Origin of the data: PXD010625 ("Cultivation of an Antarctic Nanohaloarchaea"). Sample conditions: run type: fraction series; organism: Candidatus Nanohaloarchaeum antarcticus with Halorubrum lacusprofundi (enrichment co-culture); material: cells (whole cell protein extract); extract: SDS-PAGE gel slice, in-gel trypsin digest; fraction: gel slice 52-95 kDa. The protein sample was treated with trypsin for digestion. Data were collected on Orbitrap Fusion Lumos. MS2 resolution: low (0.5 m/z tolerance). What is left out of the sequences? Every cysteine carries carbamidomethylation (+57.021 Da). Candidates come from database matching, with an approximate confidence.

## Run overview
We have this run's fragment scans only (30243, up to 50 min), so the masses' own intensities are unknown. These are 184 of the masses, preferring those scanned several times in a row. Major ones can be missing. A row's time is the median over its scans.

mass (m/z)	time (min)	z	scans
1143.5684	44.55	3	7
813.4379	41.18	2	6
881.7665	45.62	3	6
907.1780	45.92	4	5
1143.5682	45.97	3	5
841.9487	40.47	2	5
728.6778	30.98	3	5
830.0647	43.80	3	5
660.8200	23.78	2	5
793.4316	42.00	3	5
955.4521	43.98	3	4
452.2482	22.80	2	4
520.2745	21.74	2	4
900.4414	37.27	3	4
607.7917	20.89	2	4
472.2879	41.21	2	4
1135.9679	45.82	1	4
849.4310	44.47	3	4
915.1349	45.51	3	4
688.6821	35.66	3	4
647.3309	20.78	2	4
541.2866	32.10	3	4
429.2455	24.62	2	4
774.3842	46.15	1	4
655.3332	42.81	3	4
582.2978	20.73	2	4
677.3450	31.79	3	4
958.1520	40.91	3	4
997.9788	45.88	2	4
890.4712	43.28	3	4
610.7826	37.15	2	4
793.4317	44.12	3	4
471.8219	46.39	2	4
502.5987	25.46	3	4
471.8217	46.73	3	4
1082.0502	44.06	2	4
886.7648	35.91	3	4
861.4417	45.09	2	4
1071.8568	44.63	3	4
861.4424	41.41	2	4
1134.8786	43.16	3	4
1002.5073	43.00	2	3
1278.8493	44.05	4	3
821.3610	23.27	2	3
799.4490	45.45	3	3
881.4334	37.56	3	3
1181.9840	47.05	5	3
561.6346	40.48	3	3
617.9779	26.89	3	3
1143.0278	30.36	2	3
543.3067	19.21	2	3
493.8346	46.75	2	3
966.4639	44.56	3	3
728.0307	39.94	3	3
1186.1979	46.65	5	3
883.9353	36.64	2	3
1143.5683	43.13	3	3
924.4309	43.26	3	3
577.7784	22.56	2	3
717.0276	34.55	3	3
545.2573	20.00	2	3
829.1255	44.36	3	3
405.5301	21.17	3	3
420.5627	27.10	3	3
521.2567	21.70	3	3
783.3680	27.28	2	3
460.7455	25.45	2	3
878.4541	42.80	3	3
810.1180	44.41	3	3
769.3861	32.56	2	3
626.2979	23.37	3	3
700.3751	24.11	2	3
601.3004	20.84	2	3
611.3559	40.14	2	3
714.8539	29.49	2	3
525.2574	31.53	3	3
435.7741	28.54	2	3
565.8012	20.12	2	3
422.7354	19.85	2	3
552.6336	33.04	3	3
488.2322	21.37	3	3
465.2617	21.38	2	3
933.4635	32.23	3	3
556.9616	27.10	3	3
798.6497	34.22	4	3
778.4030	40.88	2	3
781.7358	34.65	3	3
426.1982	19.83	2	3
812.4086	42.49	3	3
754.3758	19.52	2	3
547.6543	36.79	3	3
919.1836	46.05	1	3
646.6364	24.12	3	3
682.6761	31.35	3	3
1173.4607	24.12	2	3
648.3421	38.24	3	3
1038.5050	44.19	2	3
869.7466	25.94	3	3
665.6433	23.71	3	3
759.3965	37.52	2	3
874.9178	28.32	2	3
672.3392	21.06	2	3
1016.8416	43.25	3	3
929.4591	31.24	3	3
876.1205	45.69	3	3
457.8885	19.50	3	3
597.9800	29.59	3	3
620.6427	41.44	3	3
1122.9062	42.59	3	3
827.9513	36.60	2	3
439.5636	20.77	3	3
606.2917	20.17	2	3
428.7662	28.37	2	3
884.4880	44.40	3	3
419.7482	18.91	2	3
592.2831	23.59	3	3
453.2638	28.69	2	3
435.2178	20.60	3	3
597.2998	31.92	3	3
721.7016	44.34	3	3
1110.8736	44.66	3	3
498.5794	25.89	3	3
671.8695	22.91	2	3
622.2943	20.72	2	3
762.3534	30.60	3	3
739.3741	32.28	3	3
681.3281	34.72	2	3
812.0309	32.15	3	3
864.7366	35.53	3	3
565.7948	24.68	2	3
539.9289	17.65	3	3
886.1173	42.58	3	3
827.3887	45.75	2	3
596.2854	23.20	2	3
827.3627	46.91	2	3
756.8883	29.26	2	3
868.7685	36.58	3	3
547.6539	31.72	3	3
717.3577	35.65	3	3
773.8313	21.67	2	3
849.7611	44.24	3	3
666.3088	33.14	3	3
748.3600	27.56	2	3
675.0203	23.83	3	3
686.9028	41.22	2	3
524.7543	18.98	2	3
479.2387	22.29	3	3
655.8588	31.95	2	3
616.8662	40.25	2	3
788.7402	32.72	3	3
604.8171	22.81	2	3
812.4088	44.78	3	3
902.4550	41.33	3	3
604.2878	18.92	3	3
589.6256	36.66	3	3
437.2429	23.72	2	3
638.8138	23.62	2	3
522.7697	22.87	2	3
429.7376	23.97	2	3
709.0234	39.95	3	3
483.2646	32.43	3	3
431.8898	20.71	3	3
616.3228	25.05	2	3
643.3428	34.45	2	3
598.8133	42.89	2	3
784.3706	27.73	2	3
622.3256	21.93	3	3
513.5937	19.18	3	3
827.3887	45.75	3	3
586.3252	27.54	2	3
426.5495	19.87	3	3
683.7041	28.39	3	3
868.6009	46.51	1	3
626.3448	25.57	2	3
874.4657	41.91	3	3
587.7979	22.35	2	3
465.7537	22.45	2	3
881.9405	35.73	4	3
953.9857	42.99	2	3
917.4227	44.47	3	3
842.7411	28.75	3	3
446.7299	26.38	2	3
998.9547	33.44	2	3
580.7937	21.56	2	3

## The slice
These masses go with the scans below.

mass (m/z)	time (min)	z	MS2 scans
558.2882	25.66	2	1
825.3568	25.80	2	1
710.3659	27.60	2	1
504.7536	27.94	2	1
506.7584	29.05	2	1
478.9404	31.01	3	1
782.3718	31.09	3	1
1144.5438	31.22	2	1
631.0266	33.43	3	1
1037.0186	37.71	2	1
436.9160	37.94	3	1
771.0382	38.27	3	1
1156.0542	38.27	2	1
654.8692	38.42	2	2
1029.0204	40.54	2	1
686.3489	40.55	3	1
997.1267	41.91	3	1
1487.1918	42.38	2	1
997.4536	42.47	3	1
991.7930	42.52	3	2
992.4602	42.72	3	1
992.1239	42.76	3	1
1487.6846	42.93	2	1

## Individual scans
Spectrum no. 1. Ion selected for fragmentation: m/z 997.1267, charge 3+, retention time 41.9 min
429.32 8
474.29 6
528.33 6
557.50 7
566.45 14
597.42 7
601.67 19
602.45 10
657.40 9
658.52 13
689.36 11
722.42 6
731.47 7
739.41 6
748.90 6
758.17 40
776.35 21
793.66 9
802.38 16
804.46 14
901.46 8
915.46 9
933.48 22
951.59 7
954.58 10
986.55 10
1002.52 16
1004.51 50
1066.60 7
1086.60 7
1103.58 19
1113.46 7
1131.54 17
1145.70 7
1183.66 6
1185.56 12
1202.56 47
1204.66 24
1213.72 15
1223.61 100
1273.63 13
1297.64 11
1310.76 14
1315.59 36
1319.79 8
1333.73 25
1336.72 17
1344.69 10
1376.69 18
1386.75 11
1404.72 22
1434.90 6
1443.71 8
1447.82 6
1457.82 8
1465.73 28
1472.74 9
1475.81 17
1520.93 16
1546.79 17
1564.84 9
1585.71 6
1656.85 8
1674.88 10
Possible identities:
1) M[+15.9949]INGEQSPEEAIQAAAETVAENTDRDLA, firm, 99%
Identified fragments:
429.32 8 ?
474.29 6 y4
528.33 6 ?
557.50 7 ?
566.45 14 b10²⁺
597.42 7 ?
601.67 19 ?
602.45 10 ?
657.40 9 ?
658.52 13 b12²⁺ or y12-H2O²⁺
689.36 11 b6
722.42 6 b13²⁺
731.47 7 ?
739.41 6 ?
748.90 6 b14-H2O²⁺
758.17 40 b14²⁺
776.35 21 b7
793.66 9 b15²⁺
802.38 16 ?
804.46 14 y7
901.46 8 ?
915.46 9 y8-H2O
933.48 22 y8
951.59 7 ?
954.58 10 ?
986.55 10 y9-H2O
1002.52 16 b9
1004.51 50 y9
1066.60 7 ?
1086.60 7 y10-NH3
1103.58 19 y10
1113.46 7 b10-H2O
1131.54 17 b10
1145.70 7 ?
1183.66 6 ?
1185.56 12 b11-NH3
1202.56 47 b11
1204.66 24 y11
1213.72 15 ?
1223.61 100 ?
1273.63 13 ?
1297.64 11 b12-H2O
1310.76 14 ?
1315.59 36 b12
1319.79 8 ?
1333.73 25 y12
1336.72 17 b25²⁺
1344.69 10 ?
1376.69 18 ?
1386.75 11 y13-H2O
1404.72 22 y13
1434.90 6 ?
1443.71 8 b13
1447.82 6 ?
1457.82 8 ?
1465.73 28 ?
1472.74 9 ?
1475.81 17 y14
1520.93 16 ?
1546.79 17 y15
1564.84 9 ?
1585.71 6 b15
1656.85 8 b16
1674.88 10 y16

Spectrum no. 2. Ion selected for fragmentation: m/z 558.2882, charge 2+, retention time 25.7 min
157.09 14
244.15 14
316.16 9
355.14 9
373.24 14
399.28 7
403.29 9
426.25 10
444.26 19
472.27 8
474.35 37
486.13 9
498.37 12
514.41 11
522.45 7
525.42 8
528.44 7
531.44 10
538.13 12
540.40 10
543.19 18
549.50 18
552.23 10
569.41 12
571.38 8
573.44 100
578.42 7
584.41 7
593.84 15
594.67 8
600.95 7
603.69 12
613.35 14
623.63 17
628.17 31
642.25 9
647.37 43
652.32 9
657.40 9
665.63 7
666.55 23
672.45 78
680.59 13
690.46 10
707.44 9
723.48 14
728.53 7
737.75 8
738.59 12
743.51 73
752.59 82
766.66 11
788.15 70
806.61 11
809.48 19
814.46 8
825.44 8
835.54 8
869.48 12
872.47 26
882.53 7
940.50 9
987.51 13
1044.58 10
Possible identities:
1) AGDEAVVAVER, firm, 99%
Identified fragments:
157.09 14 y1-H2O
244.15 14 b3
316.16 9 ?
355.14 9 b4-H2O
373.24 14 b4
399.28 7 ?
403.29 9 y3
426.25 10 b5-H2O
444.26 19 b5
472.27 8 ?
474.35 37 y4
486.13 9 ?
498.37 12 ?
514.41 11 ?
522.45 7 ?
525.42 8 b6-H2O
528.44 7 ?
531.44 10 ?
538.13 12 ?
540.40 10 ?
543.19 18 b6
549.50 18 precursor-H2O²⁺
552.23 10 ?
569.41 12 ?
571.38 8 ?
573.44 100 y5
578.42 7 ?
584.41 7 ?
593.84 15 ?
594.67 8 ?
600.95 7 ?
603.69 12 ?
613.35 14 ?
623.63 17 ?
628.17 31 ?
642.25 9 b7
647.37 43 ?
652.32 9 ?
657.40 9 ?
665.63 7 ?
666.55 23 ?
672.45 78 y6
680.59 13 ?
690.46 10 ?
707.44 9 ?
723.48 14 ?
728.53 7 ?
737.75 8 ?
738.59 12 ?
743.51 73 y7
752.59 82 ?
766.66 11 ?
788.15 70 ?
806.61 11 ?
809.48 19 ?
814.46 8 ?
825.44 8 ?
835.54 8 ?
869.48 12 ?
872.47 26 y8
882.53 7 ?
940.50 9 ?
987.51 13 y9
1044.58 10 y10

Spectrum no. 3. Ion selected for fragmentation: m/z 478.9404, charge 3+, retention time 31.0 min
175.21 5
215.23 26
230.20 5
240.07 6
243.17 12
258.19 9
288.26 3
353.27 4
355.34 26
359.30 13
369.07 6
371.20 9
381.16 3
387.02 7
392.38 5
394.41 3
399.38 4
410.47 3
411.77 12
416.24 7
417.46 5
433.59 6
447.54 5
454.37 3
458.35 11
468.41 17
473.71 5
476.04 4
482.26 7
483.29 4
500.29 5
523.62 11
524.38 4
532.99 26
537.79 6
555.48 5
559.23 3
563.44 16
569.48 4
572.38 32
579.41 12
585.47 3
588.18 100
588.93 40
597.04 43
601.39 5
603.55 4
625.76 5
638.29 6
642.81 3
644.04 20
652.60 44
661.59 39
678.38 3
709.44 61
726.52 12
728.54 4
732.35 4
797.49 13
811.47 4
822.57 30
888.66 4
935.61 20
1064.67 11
Possible identities:
1) LEQELLHNVALR, firm, 99%
Identified fragments:
175.21 5 y1
215.23 26 a2
230.20 5 ?
240.07 6 ?
243.17 12 b2
258.19 9 ?
288.26 3 y2
353.27 4 b3-H2O
355.34 26 y6²⁺
359.30 13 y3
369.07 6 ?
371.20 9 b3
381.16 3 ?
387.02 7 ?
392.38 5 ?
394.41 3 ?
399.38 4 ?
410.47 3 ?
411.77 12 y7²⁺
416.24 7 ?
417.46 5 ?
433.59 6 ?
447.54 5 ?
454.37 3 ?
458.35 11 y4
468.41 17 y8²⁺
473.71 5 ?
476.04 4 ?
482.26 7 b4-H2O
483.29 4 ?
500.29 5 b4
523.62 11 ?
524.38 4 ?
532.99 26 y9²⁺
537.79 6 ?
555.48 5 ?
559.23 3 ?
563.44 16 ?
569.48 4 ?
572.38 32 y5
579.41 12 ?
585.47 3 ?
588.18 100 ?
588.93 40 ?
597.04 43 y10²⁺
601.39 5 ?
603.55 4 ?
625.76 5 ?
638.29 6 ?
642.81 3 ?
644.04 20 ?
652.60 44 y11-H2O²⁺
661.59 39 y11²⁺
678.38 3 ?
709.44 61 y6
726.52 12 b6
728.54 4 ?
732.35 4 ?
797.49 13 ?
811.47 4 ?
822.57 30 y7
888.66 4 ?
935.61 20 y8
1064.67 11 y9

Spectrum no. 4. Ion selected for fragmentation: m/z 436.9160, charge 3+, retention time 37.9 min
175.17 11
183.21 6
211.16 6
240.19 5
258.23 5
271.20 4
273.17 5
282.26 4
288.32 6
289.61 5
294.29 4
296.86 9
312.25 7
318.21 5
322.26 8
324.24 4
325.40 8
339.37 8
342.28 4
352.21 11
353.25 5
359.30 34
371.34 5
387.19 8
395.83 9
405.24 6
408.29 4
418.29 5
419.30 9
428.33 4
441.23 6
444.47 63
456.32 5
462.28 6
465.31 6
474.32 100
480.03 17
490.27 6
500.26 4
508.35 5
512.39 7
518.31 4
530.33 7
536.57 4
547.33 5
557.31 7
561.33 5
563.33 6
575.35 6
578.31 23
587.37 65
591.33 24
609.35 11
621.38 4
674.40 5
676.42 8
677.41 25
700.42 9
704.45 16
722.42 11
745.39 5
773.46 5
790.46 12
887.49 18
Possible identities:
1) EKFGFLLDALR, firm, 99%
Identified fragments:
175.17 11 y1
183.21 6 ?
211.16 6 ?
240.19 5 b2-H2O
258.23 5 b2
271.20 4 y2-NH3
273.17 5 ?
282.26 4 ?
288.32 6 y2
289.61 5 ?
294.29 4 y5²⁺
296.86 9 ?
312.25 7 ?
318.21 5 ?
322.26 8 ?
324.24 4 ?
325.40 8 ?
339.37 8 ?
342.28 4 ?
352.21 11 ?
353.25 5 ?
359.30 34 y3
371.34 5 ?
387.19 8 b3-H2O
395.83 9 ?
405.24 6 b3
408.29 4 ?
418.29 5 b7²⁺
419.30 9 ?
428.33 4 ?
441.23 6 ?
444.47 63 ?
456.32 5 y4-H2O
462.28 6 b4
465.31 6 ?
474.32 100 y4
480.03 17 ?
490.27 6 ?
500.26 4 ?
508.35 5 ?
512.39 7 ?
518.31 4 ?
530.33 7 ?
536.57 4 ?
547.33 5 ?
557.31 7 ?
561.33 5 ?
563.33 6 ?
575.35 6 ?
578.31 23 ?
587.37 65 y5
591.33 24 b5-H2O
609.35 11 b5
621.38 4 ?
674.40 5 ?
676.42 8 ?
677.41 25 ?
700.42 9 y6
704.45 16 b6-H2O
722.42 11 b6
745.39 5 ?
773.46 5 ?
790.46 12 ?
887.49 18 y8-NH3

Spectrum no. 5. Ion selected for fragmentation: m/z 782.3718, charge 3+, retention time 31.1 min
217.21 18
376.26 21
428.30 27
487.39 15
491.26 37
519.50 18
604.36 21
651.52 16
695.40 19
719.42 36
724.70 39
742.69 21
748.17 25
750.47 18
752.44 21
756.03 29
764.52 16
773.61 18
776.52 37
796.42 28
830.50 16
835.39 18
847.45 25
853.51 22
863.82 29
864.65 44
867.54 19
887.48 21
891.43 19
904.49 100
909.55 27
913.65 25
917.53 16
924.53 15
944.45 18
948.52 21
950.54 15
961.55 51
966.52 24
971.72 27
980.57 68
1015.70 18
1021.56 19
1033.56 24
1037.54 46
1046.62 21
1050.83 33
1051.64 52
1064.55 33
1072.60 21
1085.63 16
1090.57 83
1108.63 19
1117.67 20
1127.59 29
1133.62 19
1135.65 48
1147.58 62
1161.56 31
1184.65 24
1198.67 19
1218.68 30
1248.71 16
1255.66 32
Possible identities: none found

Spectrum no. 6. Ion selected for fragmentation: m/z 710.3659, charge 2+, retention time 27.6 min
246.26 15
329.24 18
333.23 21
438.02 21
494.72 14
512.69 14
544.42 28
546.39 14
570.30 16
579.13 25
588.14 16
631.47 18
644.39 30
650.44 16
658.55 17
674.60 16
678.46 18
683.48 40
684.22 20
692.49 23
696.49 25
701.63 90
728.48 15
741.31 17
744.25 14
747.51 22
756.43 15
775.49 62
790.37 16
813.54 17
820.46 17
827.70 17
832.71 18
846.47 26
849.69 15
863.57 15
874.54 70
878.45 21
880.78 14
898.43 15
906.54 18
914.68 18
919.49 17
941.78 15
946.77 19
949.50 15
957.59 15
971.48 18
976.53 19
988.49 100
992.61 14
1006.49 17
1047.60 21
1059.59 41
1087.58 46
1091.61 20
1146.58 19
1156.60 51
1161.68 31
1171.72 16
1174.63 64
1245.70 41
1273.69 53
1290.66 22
Possible identities:
1) RGDVSEMVNVSVK, firm, 99%
Identified fragments:
246.26 15 y2
329.24 18 b3
333.23 21 y3
438.02 21 ?
494.72 14 ?
512.69 14 ?
544.42 28 ?
546.39 14 y5
570.30 16 ?
579.13 25 ?
588.14 16 ?
631.47 18 ?
644.39 30 b6
650.44 16 ?
658.55 17 ?
674.60 16 ?
678.46 18 ?
683.48 40 ?
684.22 20 ?
692.49 23 ?
696.49 25 ?
701.63 90 precursor-H2O²⁺
728.48 15 ?
741.31 17 ?
744.25 14 ?
747.51 22 ?
756.43 15 ?
775.49 62 b7
790.37 16 ?
813.54 17 ?
820.46 17 ?
827.70 17 ?
832.71 18 ?
846.47 26 a8
849.69 15 ?
863.57 15 ?
874.54 70 b8
878.45 21 ?
880.78 14 ?
898.43 15 ?
906.54 18 ?
914.68 18 ?
919.49 17 ?
941.78 15 ?
946.77 19 ?
949.50 15 ?
957.59 15 ?
971.48 18 b9-NH3
976.53 19 ?
988.49 100 b9
992.61 14 y9
1006.49 17 ?
1047.60 21 ?
1059.59 41 ?
1087.58 46 b10
1091.61 20 y10
1146.58 19 a11
1156.60 51 b11-H2O
1161.68 31 ?
1171.72 16 ?
1174.63 64 b11
1245.70 41 ?
1273.69 53 b12
1290.66 22 ?

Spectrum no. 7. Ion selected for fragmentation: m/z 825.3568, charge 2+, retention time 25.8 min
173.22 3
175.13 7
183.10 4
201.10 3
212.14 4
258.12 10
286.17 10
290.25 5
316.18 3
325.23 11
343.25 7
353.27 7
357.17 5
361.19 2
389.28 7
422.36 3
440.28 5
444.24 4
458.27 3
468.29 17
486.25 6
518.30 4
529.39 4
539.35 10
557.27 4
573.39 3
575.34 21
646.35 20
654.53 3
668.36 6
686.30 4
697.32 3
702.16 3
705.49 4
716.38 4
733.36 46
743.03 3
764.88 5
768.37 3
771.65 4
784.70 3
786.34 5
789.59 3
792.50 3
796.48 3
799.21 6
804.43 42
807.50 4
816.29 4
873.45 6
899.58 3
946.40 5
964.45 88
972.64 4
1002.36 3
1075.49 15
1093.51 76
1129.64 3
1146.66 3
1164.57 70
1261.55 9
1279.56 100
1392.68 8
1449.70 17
Possible identities:
1) EAGLDAECASAGEVDR, firm, 99%
Identified fragments:
173.22 3 a2
175.13 7 y1
183.10 4 b2-H2O
201.10 3 b2
212.14 4 ?
258.12 10 b3
286.17 10 ?
290.25 5 y2
316.18 3 ?
325.23 11 ?
343.25 7 a4
353.27 7 b4-H2O
357.17 5 ?
361.19 2 ?
389.28 7 y3
422.36 3 ?
440.28 5 ?
444.24 4 ?
458.27 3 a5
468.29 17 b5-H2O
486.25 6 b5
518.30 4 y4
529.39 4 a6
539.35 10 b6-H2O
557.27 4 ?
573.39 3 ?
575.34 21 y5
646.35 20 y6
654.53 3 ?
668.36 6 b7-H2O
686.30 4 b7
697.32 3 ?
702.16 3 ?
705.49 4 ?
716.38 4 ?
733.36 46 y7
743.03 3 ?
764.88 5 ?
768.37 3 ?
771.65 4 ?
784.70 3 ?
786.34 5 y8-H2O
789.59 3 ?
792.50 3 ?
796.48 3 ?
799.21 6 ?
804.43 42 y8
807.50 4 ?
816.29 4 ?
873.45 6 ?
899.58 3 ?
946.40 5 y9-H2O
964.45 88 y9
972.64 4 ?
1002.36 3 ?
1075.49 15 b11
1093.51 76 y10
1129.64 3 ?
1146.66 3 ?
1164.57 70 y11
1261.55 9 b13
1279.56 100 y12
1392.68 8 y13
1449.70 17 y14

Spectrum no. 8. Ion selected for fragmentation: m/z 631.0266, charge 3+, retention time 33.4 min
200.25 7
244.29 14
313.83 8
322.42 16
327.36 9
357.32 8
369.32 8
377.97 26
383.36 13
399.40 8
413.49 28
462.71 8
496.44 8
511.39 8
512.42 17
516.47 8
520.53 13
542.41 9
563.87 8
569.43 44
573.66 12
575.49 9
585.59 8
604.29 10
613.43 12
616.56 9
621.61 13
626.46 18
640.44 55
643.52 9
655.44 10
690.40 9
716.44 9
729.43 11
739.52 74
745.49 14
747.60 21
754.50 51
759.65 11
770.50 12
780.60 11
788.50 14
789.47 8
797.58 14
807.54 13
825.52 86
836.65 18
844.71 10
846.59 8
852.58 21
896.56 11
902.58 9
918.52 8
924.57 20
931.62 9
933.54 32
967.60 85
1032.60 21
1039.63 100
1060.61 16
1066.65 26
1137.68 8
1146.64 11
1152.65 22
Possible identities:
1) RLIENQAVDIVAPDLPK, firm, 99%
Identified fragments:
200.25 7 ?
244.29 14 y2
313.83 8 b5²⁺
322.42 16 ?
327.36 9 ?
357.32 8 y3
369.32 8 ?
377.97 26 b6²⁺
383.36 13 b3
399.40 8 ?
413.49 28 b7²⁺
462.71 8 b8²⁺
496.44 8 ?
511.39 8 b9-H2O²⁺
512.42 17 b4
516.47 8 ?
520.53 13 b9²⁺
542.41 9 ?
563.87 8 ?
569.43 44 y5
573.66 12 ?
575.49 9 ?
585.59 8 ?
604.29 10 ?
613.43 12 ?
616.56 9 ?
621.61 13 ?
626.46 18 b5 or b11²⁺
640.44 55 y6
643.52 9 ?
655.44 10 ?
690.40 9 y13²⁺
716.44 9 ?
729.43 11 ?
739.52 74 y7
745.49 14 ?
747.60 21 ?
754.50 51 b6
759.65 11 ?
770.50 12 ?
780.60 11 ?
788.50 14 ?
789.47 8 ?
797.58 14 a7
807.54 13 b7-H2O
825.52 86 b7
836.65 18 ?
844.71 10 ?
846.59 8 ?
852.58 21 y8
896.56 11 ?
902.58 9 ?
918.52 8 ?
924.57 20 b8
931.62 9 ?
933.54 32 ?
967.60 85 y9
1032.60 21 ?
1039.63 100 b9
1060.61 16 ?
1066.65 26 y10
1137.68 8 y11
1146.64 11 ?
1152.65 22 b10

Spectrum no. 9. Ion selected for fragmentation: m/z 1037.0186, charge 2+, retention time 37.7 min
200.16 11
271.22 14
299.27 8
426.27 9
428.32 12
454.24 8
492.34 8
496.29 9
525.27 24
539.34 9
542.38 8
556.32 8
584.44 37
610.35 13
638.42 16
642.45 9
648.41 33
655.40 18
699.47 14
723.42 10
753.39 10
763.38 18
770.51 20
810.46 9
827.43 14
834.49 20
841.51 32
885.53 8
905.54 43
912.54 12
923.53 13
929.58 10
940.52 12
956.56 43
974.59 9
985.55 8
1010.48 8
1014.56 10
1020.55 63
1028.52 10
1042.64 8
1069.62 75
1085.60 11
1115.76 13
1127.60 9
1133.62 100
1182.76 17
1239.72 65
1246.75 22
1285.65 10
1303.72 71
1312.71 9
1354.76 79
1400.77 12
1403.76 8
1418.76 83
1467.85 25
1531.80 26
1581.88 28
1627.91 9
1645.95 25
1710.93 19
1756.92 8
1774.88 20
Possible identities:
1) AGAVENLDGIIDAADGVM[+15.9949]VAR, firm, 99%
Identified fragments:
200.16 11 b3
271.22 14 a4
299.27 8 b4
426.27 9 ?
428.32 12 b5
454.24 8 ?
492.34 8 y4
496.29 9 ?
525.27 24 b6-NH3
539.34 9 ?
542.38 8 b6
556.32 8 ?
584.44 37 ?
610.35 13 ?
638.42 16 b7-NH3
642.45 9 ?
648.41 33 y6
655.40 18 b7
699.47 14 ?
723.42 10 ?
753.39 10 b8-NH3
763.38 18 y7
770.51 20 b8
810.46 9 b9-NH3
827.43 14 b9
834.49 20 y8
841.51 32 ?
885.53 8 ?
905.54 43 y9
912.54 12 a10
923.53 13 b10-NH3
929.58 10 ?
940.52 12 b10
956.56 43 ?
974.59 9 ?
985.55 8 ?
1010.48 8 ?
1014.56 10 ?
1020.55 63 y10
1028.52 10 ?
1042.64 8 ?
1069.62 75 ?
1085.60 11 ?
1115.76 13 ?
1127.60 9 ?
1133.62 100 y11
1182.76 17 ?
1239.72 65 b13
1246.75 22 y12
1285.65 10 ?
1303.72 71 y13
1312.71 9 ?
1354.76 79 ?
1400.77 12 y14-H2O
1403.76 8 ?
1418.76 83 y14
1467.85 25 ?
1531.80 26 y15
1581.88 28 b17
1627.91 9 y16-H2O
1645.95 25 y16
1710.93 19 b18-H2O
1756.92 8 y17-H2O
1774.88 20 y17

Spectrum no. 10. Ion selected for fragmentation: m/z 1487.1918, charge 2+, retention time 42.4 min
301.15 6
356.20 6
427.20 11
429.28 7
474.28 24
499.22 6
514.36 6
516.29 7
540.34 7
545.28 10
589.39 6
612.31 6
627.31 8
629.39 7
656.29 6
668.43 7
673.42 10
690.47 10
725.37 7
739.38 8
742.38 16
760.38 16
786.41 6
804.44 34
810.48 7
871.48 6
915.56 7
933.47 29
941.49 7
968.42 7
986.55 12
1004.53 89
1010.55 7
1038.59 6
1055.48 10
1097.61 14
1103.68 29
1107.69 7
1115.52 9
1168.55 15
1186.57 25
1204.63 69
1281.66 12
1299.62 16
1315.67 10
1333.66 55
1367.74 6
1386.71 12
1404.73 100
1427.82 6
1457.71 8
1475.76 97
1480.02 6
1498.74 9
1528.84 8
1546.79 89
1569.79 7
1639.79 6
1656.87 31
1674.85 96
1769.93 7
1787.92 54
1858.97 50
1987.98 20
Compared with scan 1, this peptide measures about 15.99 Da lighter. Recurring here: scan 1's y9, y10, y11, y12, y13, y14, y15 and y16. Moved by the same mass: that scan's b6 to 673.42, b7 to 760.38, b10 to 1115.52, b11 to 1186.57, b12 to 1299.62.
Possible identities:
1) MINGEQSPEEAIQAAAETVAENTDRDLA, firm, 99%
Identified fragments:
301.15 6 y3-NH3
356.20 6 ?
427.20 11 ?
429.28 7 ?
474.28 24 y4
499.22 6 ?
514.36 6 ?
516.29 7 ?
540.34 7 ?
545.28 10 b5
589.39 6 y5
612.31 6 ?
627.31 8 ?
629.39 7 ?
656.29 6 b6-NH3
668.43 7 ?
673.42 10 b6
690.47 10 y6
725.37 7 ?
739.38 8 ?
742.38 16 b7-H2O
760.38 16 b7
786.41 6 y7-H2O
804.44 34 y7
810.48 7 ?
871.48 6 ?
915.56 7 y8-H2O
933.47 29 y8
941.49 7 ?
968.42 7 b9-H2O
986.55 12 b9 or y9-H2O
1004.53 89 y9
1010.55 7 ?
1038.59 6 ?
1055.48 10 ?
1097.61 14 b10-H2O
1103.68 29 y10
1107.69 7 y21²⁺
1115.52 9 b10
1168.55 15 b11-H2O
1186.57 25 b11
1204.63 69 y11
1281.66 12 b12-H2O
1299.62 16 b12
1315.67 10 y12-H2O
1333.66 55 y12
1367.74 6 ?
1386.71 12 y13-H2O
1404.73 100 y13
1427.82 6 b13
1457.71 8 y14-H2O
1475.76 97 y14
1480.02 6 ?
1498.74 9 b14
1528.84 8 y15-H2O
1546.79 89 y15
1569.79 7 b15
1639.79 6 ?
1656.87 31 y16-H2O
1674.85 96 y16
1769.93 7 ?
1787.92 54 y17
1858.97 50 y18
1987.98 20 y19

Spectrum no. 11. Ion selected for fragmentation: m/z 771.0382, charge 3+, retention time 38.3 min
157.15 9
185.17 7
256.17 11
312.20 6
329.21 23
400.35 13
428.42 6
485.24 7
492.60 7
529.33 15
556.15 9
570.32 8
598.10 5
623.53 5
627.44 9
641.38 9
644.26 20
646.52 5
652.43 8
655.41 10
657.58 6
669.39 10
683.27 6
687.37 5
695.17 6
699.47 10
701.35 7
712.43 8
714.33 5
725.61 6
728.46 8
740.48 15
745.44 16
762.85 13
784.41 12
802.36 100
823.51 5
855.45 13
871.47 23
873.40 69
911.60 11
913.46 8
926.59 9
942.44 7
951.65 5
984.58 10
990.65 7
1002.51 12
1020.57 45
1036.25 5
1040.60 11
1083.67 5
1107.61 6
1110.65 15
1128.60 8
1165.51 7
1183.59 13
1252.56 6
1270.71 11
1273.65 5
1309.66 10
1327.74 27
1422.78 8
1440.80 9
Possible identities:
1) AIAAGADAVMLGSYFAGTDEAPGR, firm, 99%
Identified fragments:
157.15 9 a2 or y1-H2O
185.17 7 b2
256.17 11 b3
312.20 6 y3-NH3
329.21 23 y3
400.35 13 y4
428.42 6 ?
485.24 7 ?
492.60 7 ?
529.33 15 y5
556.15 9 ?
570.32 8 b7
598.10 5 ?
623.53 5 ?
627.44 9 ?
641.38 9 b8
644.26 20 y6
646.52 5 b14²⁺
652.43 8 ?
655.41 10 y13-H2O²⁺
657.58 6 ?
669.39 10 ?
683.27 6 ?
687.37 5 ?
695.17 6 ?
699.47 10 ?
701.35 7 ?
712.43 8 ?
714.33 5 ?
725.61 6 ?
728.46 8 y7-NH3
740.48 15 b9
745.44 16 y7
762.85 13 ?
784.41 12 ?
802.36 100 y8
823.51 5 ?
855.45 13 y9-H2O
871.47 23 b10 or y17²⁺
873.40 69 y9
911.60 11 ?
913.46 8 ?
926.59 9 ?
942.44 7 ?
951.65 5 ?
984.58 10 b11
990.65 7 ?
1002.51 12 y10-H2O
1020.57 45 y10
1036.25 5 ?
1040.60 11 b22²⁺
1083.67 5 ?
1107.61 6 ?
1110.65 15 b13-H2O
1128.60 8 b13
1165.51 7 y11-H2O
1183.59 13 y11
1252.56 6 y12-H2O
1270.71 11 y12
1273.65 5 b14-H2O
1309.66 10 y13-H2O
1327.74 27 y13
1422.78 8 ?
1440.80 9 y14

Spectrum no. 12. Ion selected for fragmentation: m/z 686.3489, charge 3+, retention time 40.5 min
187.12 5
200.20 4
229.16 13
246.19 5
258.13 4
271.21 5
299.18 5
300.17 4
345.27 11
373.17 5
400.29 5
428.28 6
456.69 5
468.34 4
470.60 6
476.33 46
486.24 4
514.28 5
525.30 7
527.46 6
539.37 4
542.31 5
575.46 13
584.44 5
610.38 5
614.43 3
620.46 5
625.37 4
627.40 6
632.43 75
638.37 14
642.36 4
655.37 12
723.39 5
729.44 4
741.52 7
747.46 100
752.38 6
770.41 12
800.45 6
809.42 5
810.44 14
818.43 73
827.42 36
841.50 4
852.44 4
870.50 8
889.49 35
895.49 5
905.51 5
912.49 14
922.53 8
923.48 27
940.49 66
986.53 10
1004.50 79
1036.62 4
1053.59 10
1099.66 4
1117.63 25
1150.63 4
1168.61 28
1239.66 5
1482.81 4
Against scan 9, this peptide measures about 16.00 Da lighter. The peaks in common include scan 9's b4, b5, b6, b7, b8, b9, b10 and b13. Moved by the same mass: that scan's y4 to 476.33, y6 to 632.43, y7 to 747.46, y8 to 818.43, y9 to 889.49.
Possible identities:
1) AGAVENLDGIIDAADGVMVAR, firm, 99%
Identified fragments:
187.12 5 ?
200.20 4 b3
229.16 13 y2-NH3
246.19 5 y2
258.13 4 ?
271.21 5 a4
299.18 5 b4
300.17 4 ?
345.27 11 y3
373.17 5 ?
400.29 5 a5
428.28 6 b5
456.69 5 ?
468.34 4 ?
470.60 6 ?
476.33 46 y4
486.24 4 ?
514.28 5 a6
525.30 7 b6-NH3
527.46 6 b11²⁺
539.37 4 ?
542.31 5 b6
575.46 13 y5
584.44 5 ?
610.38 5 ?
614.43 3 y6-H2O
620.46 5 b13²⁺
625.37 4 ?
627.40 6 a7
632.43 75 y6
638.37 14 b7-NH3
642.36 4 ?
655.37 12 b7
723.39 5 ?
729.44 4 y7-H2O
741.52 7 ?
747.46 100 y7
752.38 6 b8-H2O
770.41 12 b8
800.45 6 y8-H2O
809.42 5 b9-H2O
810.44 14 b9-NH3
818.43 73 y8
827.42 36 b9
841.50 4 ?
852.44 4 ?
870.50 8 ?
889.49 35 y9
895.49 5 ?
905.51 5 ?
912.49 14 a10
922.53 8 b10-H2O
923.48 27 b10-NH3
940.49 66 b10
986.53 10 y10-H2O
1004.50 79 y10
1036.62 4 ?
1053.59 10 b11
1099.66 4 ?
1117.63 25 y11
1150.63 4 b12-H2O
1168.61 28 b12
1239.66 5 b13
1482.81 4 b16

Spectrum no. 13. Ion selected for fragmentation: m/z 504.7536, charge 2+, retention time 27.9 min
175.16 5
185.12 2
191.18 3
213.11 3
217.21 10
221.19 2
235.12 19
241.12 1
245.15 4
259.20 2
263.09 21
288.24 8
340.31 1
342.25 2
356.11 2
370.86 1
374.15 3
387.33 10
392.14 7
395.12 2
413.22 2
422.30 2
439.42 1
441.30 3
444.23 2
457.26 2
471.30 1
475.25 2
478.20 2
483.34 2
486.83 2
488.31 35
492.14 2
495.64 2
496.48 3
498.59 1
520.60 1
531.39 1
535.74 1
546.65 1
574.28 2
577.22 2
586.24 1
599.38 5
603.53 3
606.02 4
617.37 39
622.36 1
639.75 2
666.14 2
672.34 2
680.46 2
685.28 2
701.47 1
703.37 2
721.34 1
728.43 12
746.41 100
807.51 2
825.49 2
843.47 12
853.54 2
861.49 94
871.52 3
Possible identities:
1) FDEETVIR, firm, 99%
Identified fragments:
175.16 5 y1
185.12 2 ?
191.18 3 ?
213.11 3 ?
217.21 10 ?
221.19 2 ?
235.12 19 a2
241.12 1 ?
245.15 4 b2-H2O
259.20 2 ?
263.09 21 b2
288.24 8 y2
340.31 1 ?
342.25 2 ?
356.11 2 ?
370.86 1 ?
374.15 3 b3-H2O
387.33 10 y3
392.14 7 b3
395.12 2 ?
413.22 2 ?
422.30 2 ?
439.42 1 ?
441.30 3 ?
444.23 2 ?
457.26 2 ?
471.30 1 ?
475.25 2 ?
478.20 2 ?
483.34 2 ?
486.83 2 ?
488.31 35 y4
492.14 2 ?
495.64 2 ?
496.48 3 ?
498.59 1 ?
520.60 1 ?
531.39 1 ?
535.74 1 ?
546.65 1 ?
574.28 2 ?
577.22 2 ?
586.24 1 ?
599.38 5 y5-H2O
603.53 3 ?
606.02 4 ?
617.37 39 y5
622.36 1 ?
639.75 2 ?
666.14 2 ?
672.34 2 ?
680.46 2 ?
685.28 2 ?
701.47 1 ?
703.37 2 ?
721.34 1 ?
728.43 12 y6-H2O
746.41 100 y6
807.51 2 ?
825.49 2 ?
843.47 12 y7-H2O
853.54 2 ?
861.49 94 y7
871.52 3 ?

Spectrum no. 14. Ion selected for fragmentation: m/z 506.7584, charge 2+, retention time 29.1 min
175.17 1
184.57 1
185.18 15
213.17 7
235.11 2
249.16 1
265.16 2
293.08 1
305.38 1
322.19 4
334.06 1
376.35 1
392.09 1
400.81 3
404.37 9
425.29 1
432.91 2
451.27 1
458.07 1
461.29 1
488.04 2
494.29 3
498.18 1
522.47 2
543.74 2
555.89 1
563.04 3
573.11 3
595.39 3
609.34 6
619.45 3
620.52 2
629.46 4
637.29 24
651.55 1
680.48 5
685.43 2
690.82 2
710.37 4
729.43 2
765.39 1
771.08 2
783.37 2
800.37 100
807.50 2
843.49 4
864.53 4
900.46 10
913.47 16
Possible identities:
1) VLYEGEFR, good, 90%
Identified fragments:
175.17 1 y1
184.57 1 ?
185.18 15 a2
213.17 7 b2
235.11 2 ?
249.16 1 ?
265.16 2 ?
293.08 1 ?
305.38 1 ?
322.19 4 y2
334.06 1 ?
376.35 1 ?
392.09 1 ?
400.81 3 y6²⁺
404.37 9 ?
425.29 1 ?
432.91 2 ?
451.27 1 y3
458.07 1 ?
461.29 1 ?
488.04 2 ?
494.29 3 ?
498.18 1 ?
522.47 2 ?
543.74 2 ?
555.89 1 ?
563.04 3 ?
573.11 3 ?
595.39 3 ?
609.34 6 ?
619.45 3 ?
620.52 2 ?
629.46 4 ?
637.29 24 y5
651.55 1 ?
680.48 5 ?
685.43 2 ?
690.82 2 ?
710.37 4 ?
729.43 2 ?
765.39 1 ?
771.08 2 ?
783.37 2 y6-NH3
800.37 100 y6
807.50 2 ?
843.49 4 ?
864.53 4 ?
900.46 10 ?
913.47 16 y7

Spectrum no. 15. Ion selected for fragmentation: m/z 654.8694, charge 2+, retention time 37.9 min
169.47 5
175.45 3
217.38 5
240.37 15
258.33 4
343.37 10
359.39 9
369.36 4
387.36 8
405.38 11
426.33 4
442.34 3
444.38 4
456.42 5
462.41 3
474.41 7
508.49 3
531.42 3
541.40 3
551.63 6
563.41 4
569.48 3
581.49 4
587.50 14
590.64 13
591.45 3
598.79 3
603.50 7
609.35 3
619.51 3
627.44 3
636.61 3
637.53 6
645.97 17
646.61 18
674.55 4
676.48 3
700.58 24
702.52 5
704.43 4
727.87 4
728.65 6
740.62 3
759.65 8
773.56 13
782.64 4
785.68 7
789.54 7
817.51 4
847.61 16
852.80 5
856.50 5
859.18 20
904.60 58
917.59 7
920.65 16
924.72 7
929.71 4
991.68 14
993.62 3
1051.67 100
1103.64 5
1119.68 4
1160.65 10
The same neutral mass as scan 4, in a different charge state and at about the same time. Recurring here: scan 4's b2, b3, b4, b5, y3, y4, y5 and y6.
Possible identities:
1) EKFGFLLDALR, firm, 99%
Identified fragments:
169.47 5 ?
175.45 3 ?
217.38 5 ?
240.37 15 b2-H2O
258.33 4 b2
343.37 10 ?
359.39 9 y3
369.36 4 ?
387.36 8 b3-H2O
405.38 11 b3
426.33 4 ?
442.34 3 ?
444.38 4 b4-H2O
456.42 5 y4-H2O
462.41 3 b4
474.41 7 y4
508.49 3 ?
531.42 3 ?
541.40 3 ?
551.63 6 ?
563.41 4 ?
569.48 3 y5-H2O
581.49 4 ?
587.50 14 y5
590.64 13 y10²⁺
591.45 3 ?
598.79 3 ?
603.50 7 ?
609.35 3 b5
619.51 3 ?
627.44 3 ?
636.61 3 ?
637.53 6 ?
645.97 17 precursor-H2O²⁺
646.61 18 ?
674.55 4 ?
676.48 3 ?
700.58 24 y6
702.52 5 ?
704.43 4 b6-H2O
727.87 4 ?
728.65 6 ?
740.62 3 ?
759.65 8 ?
773.56 13 ?
782.64 4 ?
785.68 7 ?
789.54 7 ?
817.51 4 b7-H2O
847.61 16 y7
852.80 5 ?
856.50 5 ?
859.18 20 ?
904.60 58 y8
917.59 7 ?
920.65 16 ?
924.72 7 ?
929.71 4 ?
991.68 14 ?
993.62 3 ?
1051.67 100 y9
1103.64 5 ?
1119.68 4 ?
1160.65 10 ?

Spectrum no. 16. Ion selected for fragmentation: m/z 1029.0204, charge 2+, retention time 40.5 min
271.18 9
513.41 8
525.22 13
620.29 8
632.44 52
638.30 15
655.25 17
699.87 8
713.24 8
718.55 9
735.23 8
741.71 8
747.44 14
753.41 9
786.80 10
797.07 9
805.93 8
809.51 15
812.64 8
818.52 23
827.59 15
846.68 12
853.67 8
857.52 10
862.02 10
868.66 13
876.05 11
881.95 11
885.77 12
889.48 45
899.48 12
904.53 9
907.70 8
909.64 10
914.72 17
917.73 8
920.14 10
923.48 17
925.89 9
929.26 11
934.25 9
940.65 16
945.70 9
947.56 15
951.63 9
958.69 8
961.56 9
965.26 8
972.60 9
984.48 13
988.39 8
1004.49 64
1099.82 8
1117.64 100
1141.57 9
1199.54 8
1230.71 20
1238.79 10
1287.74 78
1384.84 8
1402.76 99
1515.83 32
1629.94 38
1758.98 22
The same neutral mass as scan 12, in a different charge state and at about the same time. Shared peaks include scan 12's b9, b10, y6, y7, y8, y9, y10 and y11.
Possible identities:
1) AGAVENLDGIIDAADGVMVAR, firm, 99%
Identified fragments:
271.18 9 a4
513.41 8 ?
525.22 13 b6-NH3
620.29 8 ?
632.44 52 y6
638.30 15 b7-NH3
655.25 17 ?
699.87 8 ?
713.24 8 ?
718.55 9 ?
735.23 8 ?
741.71 8 ?
747.44 14 y7
753.41 9 b8-NH3
786.80 10 ?
797.07 9 ?
805.93 8 ?
809.51 15 b9-H2O
812.64 8 ?
818.52 23 y8
827.59 15 b9
846.68 12 ?
853.67 8 ?
857.52 10 ?
862.02 10 ?
868.66 13 ?
876.05 11 ?
881.95 11 ?
885.77 12 ?
889.48 45 y9
899.48 12 ?
904.53 9 ?
907.70 8 ?
909.64 10 ?
914.72 17 ?
917.73 8 ?
920.14 10 ?
923.48 17 b10-NH3
925.89 9 ?
929.26 11 ?
934.25 9 ?
940.65 16 b10
945.70 9 ?
947.56 15 ?
951.63 9 ?
958.69 8 ?
961.56 9 ?
965.26 8 y19²⁺
972.60 9 ?
984.48 13 ?
988.39 8 ?
1004.49 64 y10
1099.82 8 ?
1117.64 100 y11
1141.57 9 ?
1199.54 8 ?
1230.71 20 y12
1238.79 10 ?
1287.74 78 y13
1384.84 8 y14-H2O
1402.76 99 y14
1515.83 32 y15
1629.94 38 y16
1758.98 22 y17

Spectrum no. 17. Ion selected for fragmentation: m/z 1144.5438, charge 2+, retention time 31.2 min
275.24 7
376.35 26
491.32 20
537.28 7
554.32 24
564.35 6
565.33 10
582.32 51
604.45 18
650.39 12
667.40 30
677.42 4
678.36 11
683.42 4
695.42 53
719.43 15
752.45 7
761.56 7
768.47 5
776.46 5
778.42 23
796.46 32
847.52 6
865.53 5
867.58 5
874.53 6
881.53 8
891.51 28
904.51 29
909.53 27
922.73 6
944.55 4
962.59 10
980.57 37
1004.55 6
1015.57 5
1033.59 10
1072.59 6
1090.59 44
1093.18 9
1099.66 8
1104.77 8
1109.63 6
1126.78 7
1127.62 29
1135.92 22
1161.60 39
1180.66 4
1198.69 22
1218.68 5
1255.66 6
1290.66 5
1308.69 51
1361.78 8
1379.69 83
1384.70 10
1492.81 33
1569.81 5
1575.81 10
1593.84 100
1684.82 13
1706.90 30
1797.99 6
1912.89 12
Possible identities:
1) GASDNHITIAFAGEGQDIDTGAK, firm, 99%
Identified fragments:
275.24 7 y3
376.35 26 y4
491.32 20 y5
537.28 7 ?
554.32 24 a6
564.35 6 ?
565.33 10 b6-NH3
582.32 51 b6
604.45 18 y6
650.39 12 ?
667.40 30 a7
677.42 4 b7-H2O
678.36 11 b7-NH3
683.42 4 ?
695.42 53 b7
719.43 15 y7
752.45 7 ?
761.56 7 ?
768.47 5 a8
776.46 5 ?
778.42 23 b8-H2O
796.46 32 b8
847.52 6 y8
865.53 5 ?
867.58 5 ?
874.53 6 ?
881.53 8 a9
891.51 28 b9-H2O
904.51 29 y9
909.53 27 b9
922.73 6 y18²⁺
944.55 4 ?
962.59 10 b10-H2O
980.57 37 b10
1004.55 6 ?
1015.57 5 y10-H2O
1033.59 10 y10
1072.59 6 y11-H2O
1090.59 44 y11
1093.18 9 ?
1099.66 8 a11
1104.77 8 ?
1109.63 6 b11-H2O
1126.78 7 ?
1127.62 29 b11
1135.92 22 precursor-H2O²⁺
1161.60 39 y12
1180.66 4 b12-H2O
1198.69 22 b12
1218.68 5 ?
1255.66 6 b13
1290.66 5 y13-H2O
1308.69 51 y13
1361.78 8 y14-H2O
1379.69 83 y14
1384.70 10 b14
1492.81 33 y15
1569.81 5 b16
1575.81 10 y16-H2O
1593.84 100 y16
1684.82 13 b17
1706.90 30 y17
1797.99 6 b18
1912.89 12 b19

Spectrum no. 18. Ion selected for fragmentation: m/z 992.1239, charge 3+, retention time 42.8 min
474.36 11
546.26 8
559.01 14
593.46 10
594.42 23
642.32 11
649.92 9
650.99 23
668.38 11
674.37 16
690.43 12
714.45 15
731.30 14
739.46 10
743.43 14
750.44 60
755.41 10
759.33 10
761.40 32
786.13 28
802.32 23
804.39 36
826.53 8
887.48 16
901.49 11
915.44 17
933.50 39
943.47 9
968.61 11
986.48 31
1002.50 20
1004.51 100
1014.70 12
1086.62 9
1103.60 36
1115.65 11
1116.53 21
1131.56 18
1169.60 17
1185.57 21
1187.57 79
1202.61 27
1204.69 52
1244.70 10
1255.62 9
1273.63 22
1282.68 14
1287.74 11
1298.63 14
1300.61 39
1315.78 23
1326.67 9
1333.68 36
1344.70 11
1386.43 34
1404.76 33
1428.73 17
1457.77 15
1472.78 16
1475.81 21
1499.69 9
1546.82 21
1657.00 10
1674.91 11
Against scan 10, this peptide measures about 0.98 Da heavier. Recurring here: that scan's y9, y10, y11, y12, y13, y14, y15 and y16.
Possible identities:
1) MIN[+0.9840]GEQSPEEAIQAAAETVAENTDRDLA, good, 90%
Identified fragments:
474.36 11 y4
546.26 8 b5
559.01 14 ?
593.46 10 ?
594.42 23 ?
642.32 11 ?
649.92 9 ?
650.99 23 ?
668.38 11 ?
674.37 16 b6
690.43 12 y6
714.45 15 ?
731.30 14 ?
739.46 10 ?
743.43 14 b7-H2O
750.44 60 b14²⁺
755.41 10 ?
759.33 10 ?
761.40 32 b7
786.13 28 b15²⁺
802.32 23 ?
804.39 36 y7
826.53 8 ?
887.48 16 ?
901.49 11 ?
915.44 17 ?
933.50 39 y8
943.47 9 ?
968.61 11 ?
986.48 31 ?
1002.50 20 ?
1004.51 100 y9
1014.70 12 ?
1086.62 9 ?
1103.60 36 y10
1115.65 11 ?
1116.53 21 b10
1131.56 18 ?
1169.60 17 b11-H2O
1185.57 21 ?
1187.57 79 b11
1202.61 27 ?
1204.69 52 y11
1244.70 10 ?
1255.62 9 ?
1273.63 22 ?
1282.68 14 b12-H2O
1287.74 11 ?
1298.63 14 ?
1300.61 39 b12
1315.78 23 y12-H2O
1326.67 9 ?
1333.68 36 y12
1344.70 11 ?
1386.43 34 b26²⁺
1404.76 33 y13
1428.73 17 b13
1457.77 15 y14-H2O
1472.78 16 ?
1475.81 21 y14
1499.69 9 b14
1546.82 21 y15
1657.00 10 ?
1674.91 11 y16

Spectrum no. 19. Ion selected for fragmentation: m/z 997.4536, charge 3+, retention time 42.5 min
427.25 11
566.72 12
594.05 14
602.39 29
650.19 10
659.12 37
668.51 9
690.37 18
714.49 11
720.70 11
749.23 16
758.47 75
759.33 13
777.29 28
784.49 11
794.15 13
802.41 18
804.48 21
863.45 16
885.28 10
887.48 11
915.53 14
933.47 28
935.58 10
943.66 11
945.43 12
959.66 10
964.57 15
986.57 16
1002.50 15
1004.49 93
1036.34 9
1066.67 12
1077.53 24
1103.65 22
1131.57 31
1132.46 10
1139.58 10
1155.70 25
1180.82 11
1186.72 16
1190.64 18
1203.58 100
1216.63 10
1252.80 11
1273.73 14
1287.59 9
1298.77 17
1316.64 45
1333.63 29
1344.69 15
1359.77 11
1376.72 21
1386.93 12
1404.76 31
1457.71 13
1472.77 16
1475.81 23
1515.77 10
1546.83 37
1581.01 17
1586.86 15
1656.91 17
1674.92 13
Compared with scan 1, this peptide measures about 0.98 Da heavier. Shared peaks include scan 1's y8, y9, y10, y12, y13, y14, y15 and y16.
Possible identities:
1) M[+15.9949]IN[+0.9840]GEQSPEEAIQAAAETVAENTDRDLA, good, 85%
Identified fragments:
427.25 11 ?
566.72 12 ?
594.05 14 ?
602.39 29 ?
650.19 10 ?
659.12 37 b12²⁺
668.51 9 ?
690.37 18 b6 or y6
714.49 11 ?
720.70 11 ?
749.23 16 ?
758.47 75 b14²⁺
759.33 13 ?
777.29 28 b7
784.49 11 ?
794.15 13 b15²⁺
802.41 18 ?
804.48 21 y7
863.45 16 ?
885.28 10 ?
887.48 11 ?
915.53 14 y8-H2O
933.47 28 y8
935.58 10 b18-H2O²⁺
943.66 11 ?
945.43 12 ?
959.66 10 ?
964.57 15 ?
986.57 16 y9-H2O
1002.50 15 ?
1004.49 93 y9
1036.34 9 ?
1066.67 12 ?
1077.53 24 ?
1103.65 22 y10
1131.57 31 ?
1132.46 10 ?
1139.58 10 ?
1155.70 25 ?
1180.82 11 ?
1186.72 16 ?
1190.64 18 ?
1203.58 100 b11
1216.63 10 ?
1252.80 11 ?
1273.73 14 ?
1287.59 9 ?
1298.77 17 ?
1316.64 45 b12
1333.63 29 y12
1344.69 15 ?
1359.77 11 ?
1376.72 21 ?
1386.93 12 ?
1404.76 31 y13
1457.71 13 ?
1472.77 16 ?
1475.81 23 y14
1515.77 10 b14
1546.83 37 y15
1581.01 17 ?
1586.86 15 b15
1656.91 17 y16-H2O
1674.92 13 y16

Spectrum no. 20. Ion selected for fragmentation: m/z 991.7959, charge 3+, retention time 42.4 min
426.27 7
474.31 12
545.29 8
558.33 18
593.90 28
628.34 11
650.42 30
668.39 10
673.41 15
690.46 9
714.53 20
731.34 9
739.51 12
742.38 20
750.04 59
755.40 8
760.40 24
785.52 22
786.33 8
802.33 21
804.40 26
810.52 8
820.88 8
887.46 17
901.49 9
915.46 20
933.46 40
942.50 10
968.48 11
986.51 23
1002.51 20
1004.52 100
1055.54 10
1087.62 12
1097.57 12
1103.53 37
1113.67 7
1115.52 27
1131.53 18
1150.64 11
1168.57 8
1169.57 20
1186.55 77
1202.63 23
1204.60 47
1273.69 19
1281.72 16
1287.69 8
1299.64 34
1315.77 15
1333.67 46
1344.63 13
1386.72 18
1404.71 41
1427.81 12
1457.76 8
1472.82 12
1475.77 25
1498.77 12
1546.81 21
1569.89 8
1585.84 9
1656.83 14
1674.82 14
The same neutral mass as scan 10, at another charge and at about the same time. The peaks in common include that scan's y9, y10, y11, y12, y13, y14, y15 and y16.
Possible identities:
1) MINGEQSPEEAIQAAAETVAENTDRDLA, firm, 99%
Identified fragments:
426.27 7 ?
474.31 12 y4
545.29 8 b5
558.33 18 b10²⁺
593.90 28 ?
628.34 11 ?
650.42 30 b12²⁺
668.39 10 ?
673.41 15 b6 or y6-NH3
690.46 9 y6
714.53 20 b13²⁺
731.34 9 ?
739.51 12 ?
742.38 20 b7-H2O
750.04 59 b14²⁺
755.40 8 ?
760.40 24 b7
785.52 22 b15²⁺
786.33 8 ?
802.33 21 ?
804.40 26 y7
810.52 8 ?
820.88 8 b16²⁺
887.46 17 ?
901.49 9 ?
915.46 20 y8-H2O
933.46 40 y8
942.50 10 ?
968.48 11 b9-H2O
986.51 23 b9 or y9-H2O
1002.51 20 ?
1004.52 100 y9
1055.54 10 ?
1087.62 12 ?
1097.57 12 b10-H2O
1103.53 37 y10
1113.67 7 ?
1115.52 27 b10
1131.53 18 ?
1150.64 11 ?
1168.57 8 b11-H2O
1169.57 20 b11-NH3
1186.55 77 b11
1202.63 23 ?
1204.60 47 y11
1273.69 19 ?
1281.72 16 b12-H2O
1287.69 8 ?
1299.64 34 b12
1315.77 15 ?
1333.67 46 y12
1344.63 13 ?
1386.72 18 ?
1404.71 41 y13
1427.81 12 b13
1457.76 8 y14-H2O
1472.82 12 ?
1475.77 25 y14
1498.77 12 b14
1546.81 21 y15
1569.89 8 b15
1585.84 9 ?
1656.83 14 y16-H2O
1674.82 14 y16

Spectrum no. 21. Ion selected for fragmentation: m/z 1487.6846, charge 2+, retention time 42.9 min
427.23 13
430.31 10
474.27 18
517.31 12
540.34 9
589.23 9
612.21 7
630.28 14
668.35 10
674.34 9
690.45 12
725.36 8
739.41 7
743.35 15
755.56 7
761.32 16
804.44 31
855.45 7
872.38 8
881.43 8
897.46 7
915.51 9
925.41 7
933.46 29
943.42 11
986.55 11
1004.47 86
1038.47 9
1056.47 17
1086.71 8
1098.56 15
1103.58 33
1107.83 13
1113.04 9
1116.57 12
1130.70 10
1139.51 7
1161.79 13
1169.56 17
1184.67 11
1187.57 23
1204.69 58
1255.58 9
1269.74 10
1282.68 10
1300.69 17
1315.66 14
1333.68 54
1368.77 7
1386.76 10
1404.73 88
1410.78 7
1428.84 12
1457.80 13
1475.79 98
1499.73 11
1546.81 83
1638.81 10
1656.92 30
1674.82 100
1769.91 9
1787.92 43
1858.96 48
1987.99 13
Same neutral mass as scan 18, at another charge and at about the same time. The peaks in common include scan 18's y9, y10, y11, y12, y13, y14, y15 and y16.
Possible identities:
1) MIN[+0.9840]GEQSPEEAIQAAAETVAENTDRDLA, good, 85%
Identified fragments:
427.23 13 ?
430.31 10 ?
474.27 18 y4
517.31 12 ?
540.34 9 ?
589.23 9 y5
612.21 7 ?
630.28 14 ?
668.35 10 ?
674.34 9 b6
690.45 12 y6
725.36 8 ?
739.41 7 ?
743.35 15 b7-H2O
755.56 7 ?
761.32 16 b7
804.44 31 y7
855.45 7 ?
872.38 8 ?
881.43 8 ?
897.46 7 ?
915.51 9 y8-H2O
925.41 7 ?
933.46 29 y8
943.42 11 ?
986.55 11 y9-H2O
1004.47 86 y9
1038.47 9 ?
1056.47 17 ?
1086.71 8 ?
1098.56 15 b10-H2O or y21-H2O²⁺
1103.58 33 y10
1107.83 13 y21²⁺
1113.04 9 ?
1116.57 12 b10
1130.70 10 ?
1139.51 7 ?
1161.79 13 ?
1169.56 17 b11-H2O
1184.67 11 ?
1187.57 23 b11
1204.69 58 y11
1255.58 9 ?
1269.74 10 ?
1282.68 10 b12-H2O
1300.69 17 b12
1315.66 14 y12-H2O
1333.68 54 y12
1368.77 7 ?
1386.76 10 b26²⁺ or y13-H2O
1404.73 88 y13
1410.78 7 b13-H2O
1428.84 12 b13
1457.80 13 y14-H2O
1475.79 98 y14
1499.73 11 b14
1546.81 83 y15
1638.81 10 ?
1656.92 30 ?
1674.82 100 y16
1769.91 9 y17-H2O
1787.92 43 y17
1858.96 48 y18
1987.99 13 y19

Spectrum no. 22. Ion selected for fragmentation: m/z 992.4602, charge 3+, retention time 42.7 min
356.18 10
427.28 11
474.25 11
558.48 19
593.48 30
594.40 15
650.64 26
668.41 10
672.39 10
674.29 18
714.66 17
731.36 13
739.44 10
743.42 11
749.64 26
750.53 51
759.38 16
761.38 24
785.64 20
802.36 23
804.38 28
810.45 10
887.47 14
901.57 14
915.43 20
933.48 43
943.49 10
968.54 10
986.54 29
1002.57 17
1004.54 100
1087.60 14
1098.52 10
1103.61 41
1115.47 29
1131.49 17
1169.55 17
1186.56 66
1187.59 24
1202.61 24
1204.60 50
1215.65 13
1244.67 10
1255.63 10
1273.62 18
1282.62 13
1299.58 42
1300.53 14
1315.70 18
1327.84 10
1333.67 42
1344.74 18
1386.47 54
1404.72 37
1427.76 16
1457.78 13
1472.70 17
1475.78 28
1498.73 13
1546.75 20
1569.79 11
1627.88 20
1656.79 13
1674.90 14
Possible identities:
1) MIN[+0.9840]GEQSPEEAIQAAAETVAENTDRDLA isolated at M+1, fair, 70%
2) MINGEQSPEEAIQAAAETVAENTDRDLA isolated at M+2, speculative, 10%
3) MINGEQ[+0.9840]SPEEAIQAAAETVAENTDRDLA isolated at M+1, speculative, 10%
Deamidation and a 13C precursor both add about 1 Da.
Identified fragments (first sequence):
356.18 10 ?
427.28 11 ?
474.25 11 y4
558.48 19 ?
593.48 30 ?
594.40 15 ?
650.64 26 ?
668.41 10 ?
672.39 10 y6-H2O
674.29 18 b6
714.66 17 ?
731.36 13 ?
739.44 10 ?
743.42 11 b7-H2O
749.64 26 ?
750.53 51 b14²⁺
759.38 16 ?
761.38 24 b7
785.64 20 ?
802.36 23 ?
804.38 28 y7
810.45 10 ?
887.47 14 ?
901.57 14 ?
915.43 20 y8-H2O
933.48 43 y8
943.49 10 ?
968.54 10 ?
986.54 29 ?
1002.57 17 ?
1004.54 100 y9
1087.60 14 ?
1098.52 10 b10-H2O
1103.61 41 y10
1115.47 29 ?
1131.49 17 ?
1169.55 17 b11-H2O
1186.56 66 ?
1187.59 24 ?
1202.61 24 ?
1204.60 50 y11
1215.65 13 ?
1244.67 10 ?
1255.63 10 ?
1273.62 18 ?
1282.62 13 b12-H2O
1299.58 42 ?
1300.53 14 ?
1315.70 18 y12-H2O
1327.84 10 ?
1333.67 42 y12
1344.74 18 ?
1386.47 54 b26²⁺
1404.72 37 y13
1427.76 16 ?
1457.78 13 y14-H2O
1472.70 17 ?
1475.78 28 y14
1498.73 13 ?
1546.75 20 y15
1569.79 11 ?
1627.88 20 ?
1656.79 13 y16-H2O
1674.90 14 y16

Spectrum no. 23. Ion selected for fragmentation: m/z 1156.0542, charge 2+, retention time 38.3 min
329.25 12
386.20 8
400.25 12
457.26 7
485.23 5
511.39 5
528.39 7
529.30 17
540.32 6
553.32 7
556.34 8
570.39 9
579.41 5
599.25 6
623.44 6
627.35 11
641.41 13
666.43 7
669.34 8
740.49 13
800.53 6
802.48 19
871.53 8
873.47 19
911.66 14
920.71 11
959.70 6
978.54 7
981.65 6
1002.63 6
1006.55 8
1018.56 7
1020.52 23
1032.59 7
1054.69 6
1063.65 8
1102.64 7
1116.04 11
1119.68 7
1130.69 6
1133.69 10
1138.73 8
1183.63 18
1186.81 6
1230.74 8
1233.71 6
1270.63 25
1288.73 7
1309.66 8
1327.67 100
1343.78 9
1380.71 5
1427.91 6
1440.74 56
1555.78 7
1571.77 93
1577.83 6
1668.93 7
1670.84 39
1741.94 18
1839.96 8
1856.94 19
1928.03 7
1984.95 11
Same neutral mass as scan 11, in a different charge state and at about the same time. Shared peaks include that scan's y5, y8, y9, y10, y11, y12, y13 and y14.
Possible identities:
1) AIAAGADAVMLGSYFAGTDEAPGR, firm, 99%
Identified fragments:
329.25 12 y3
386.20 8 ?
400.25 12 y4
457.26 7 ?
485.23 5 ?
511.39 5 y5-H2O
528.39 7 ?
529.30 17 y5
540.32 6 ?
553.32 7 b7-NH3
556.34 8 ?
570.39 9 b7
579.41 5 ?
599.25 6 ?
623.44 6 b8-H2O
627.35 11 y6-NH3
641.41 13 b8
666.43 7 ?
669.34 8 ?
740.49 13 b9
800.53 6 ?
802.48 19 y8
871.53 8 b10
873.47 19 y9
911.66 14 ?
920.71 11 ?
959.70 6 ?
978.54 7 ?
981.65 6 ?
1002.63 6 y10-H2O
1006.55 8 ?
1018.56 7 ?
1020.52 23 y10
1032.59 7 ?
1054.69 6 ?
1063.65 8 ?
1102.64 7 ?
1116.04 11 ?
1119.68 7 ?
1130.69 6 ?
1133.69 10 ?
1138.73 8 ?
1183.63 18 y11
1186.81 6 ?
1230.74 8 ?
1233.71 6 ?
1270.63 25 y12
1288.73 7 ?
1309.66 8 y13-H2O
1327.67 100 y13
1343.78 9 ?
1380.71 5 ?
1427.91 6 ?
1440.74 56 y14
1555.78 7 ?
1571.77 93 y15
1577.83 6 ?
1668.93 7 ?
1670.84 39 y16
1741.94 18 y17
1839.96 8 y18-NH3
1856.94 19 y18
1928.03 7 y19
1984.95 11 y20

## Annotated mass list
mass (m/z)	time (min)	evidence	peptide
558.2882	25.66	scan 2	AGDEAVVAVER
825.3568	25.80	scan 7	EAGLDAECASAGEVDR
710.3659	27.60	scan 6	RGDVSEMVNVSVK
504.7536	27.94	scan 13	FDEETVIR
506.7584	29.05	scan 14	VLYEGEFR
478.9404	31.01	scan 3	LEQELLHNVALR
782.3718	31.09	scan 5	unknown
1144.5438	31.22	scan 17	GASDNHITIAFAGEGQDIDTGAK
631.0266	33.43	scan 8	RLIENQAVDIVAPDLPK
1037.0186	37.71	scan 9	AGAVENLDGIIDAADGVM[+15.9949]VAR
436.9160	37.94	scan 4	EKFGFLLDALR
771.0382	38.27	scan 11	AIAAGADAVMLGSYFAGTDEAPGR
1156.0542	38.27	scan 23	AIAAGADAVMLGSYFAGTDEAPGR
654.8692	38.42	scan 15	EKFGFLLDALR
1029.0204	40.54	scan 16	AGAVENLDGIIDAADGVMVAR
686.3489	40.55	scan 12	AGAVENLDGIIDAADGVMVAR
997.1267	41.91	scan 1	M[+15.9949]INGEQSPEEAIQAAAETVAENTDRDLA
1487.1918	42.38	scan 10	MINGEQSPEEAIQAAAETVAENTDRDLA
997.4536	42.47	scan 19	M[+15.9949]IN[+0.9840]GEQSPEEAIQAAAETVAENTDRDLA
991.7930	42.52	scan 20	MINGEQSPEEAIQAAAETVAENTDRDLA
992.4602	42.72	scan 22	MIN[+0.9840]GEQSPEEAIQAAAETVAENTDRDLA isolated at M+1 (uncertain)
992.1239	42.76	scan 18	MIN[+0.9840]GEQSPEEAIQAAAETVAENTDRDLA
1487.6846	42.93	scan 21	MIN[+0.9840]GEQSPEEAIQAAAETVAENTDRDLA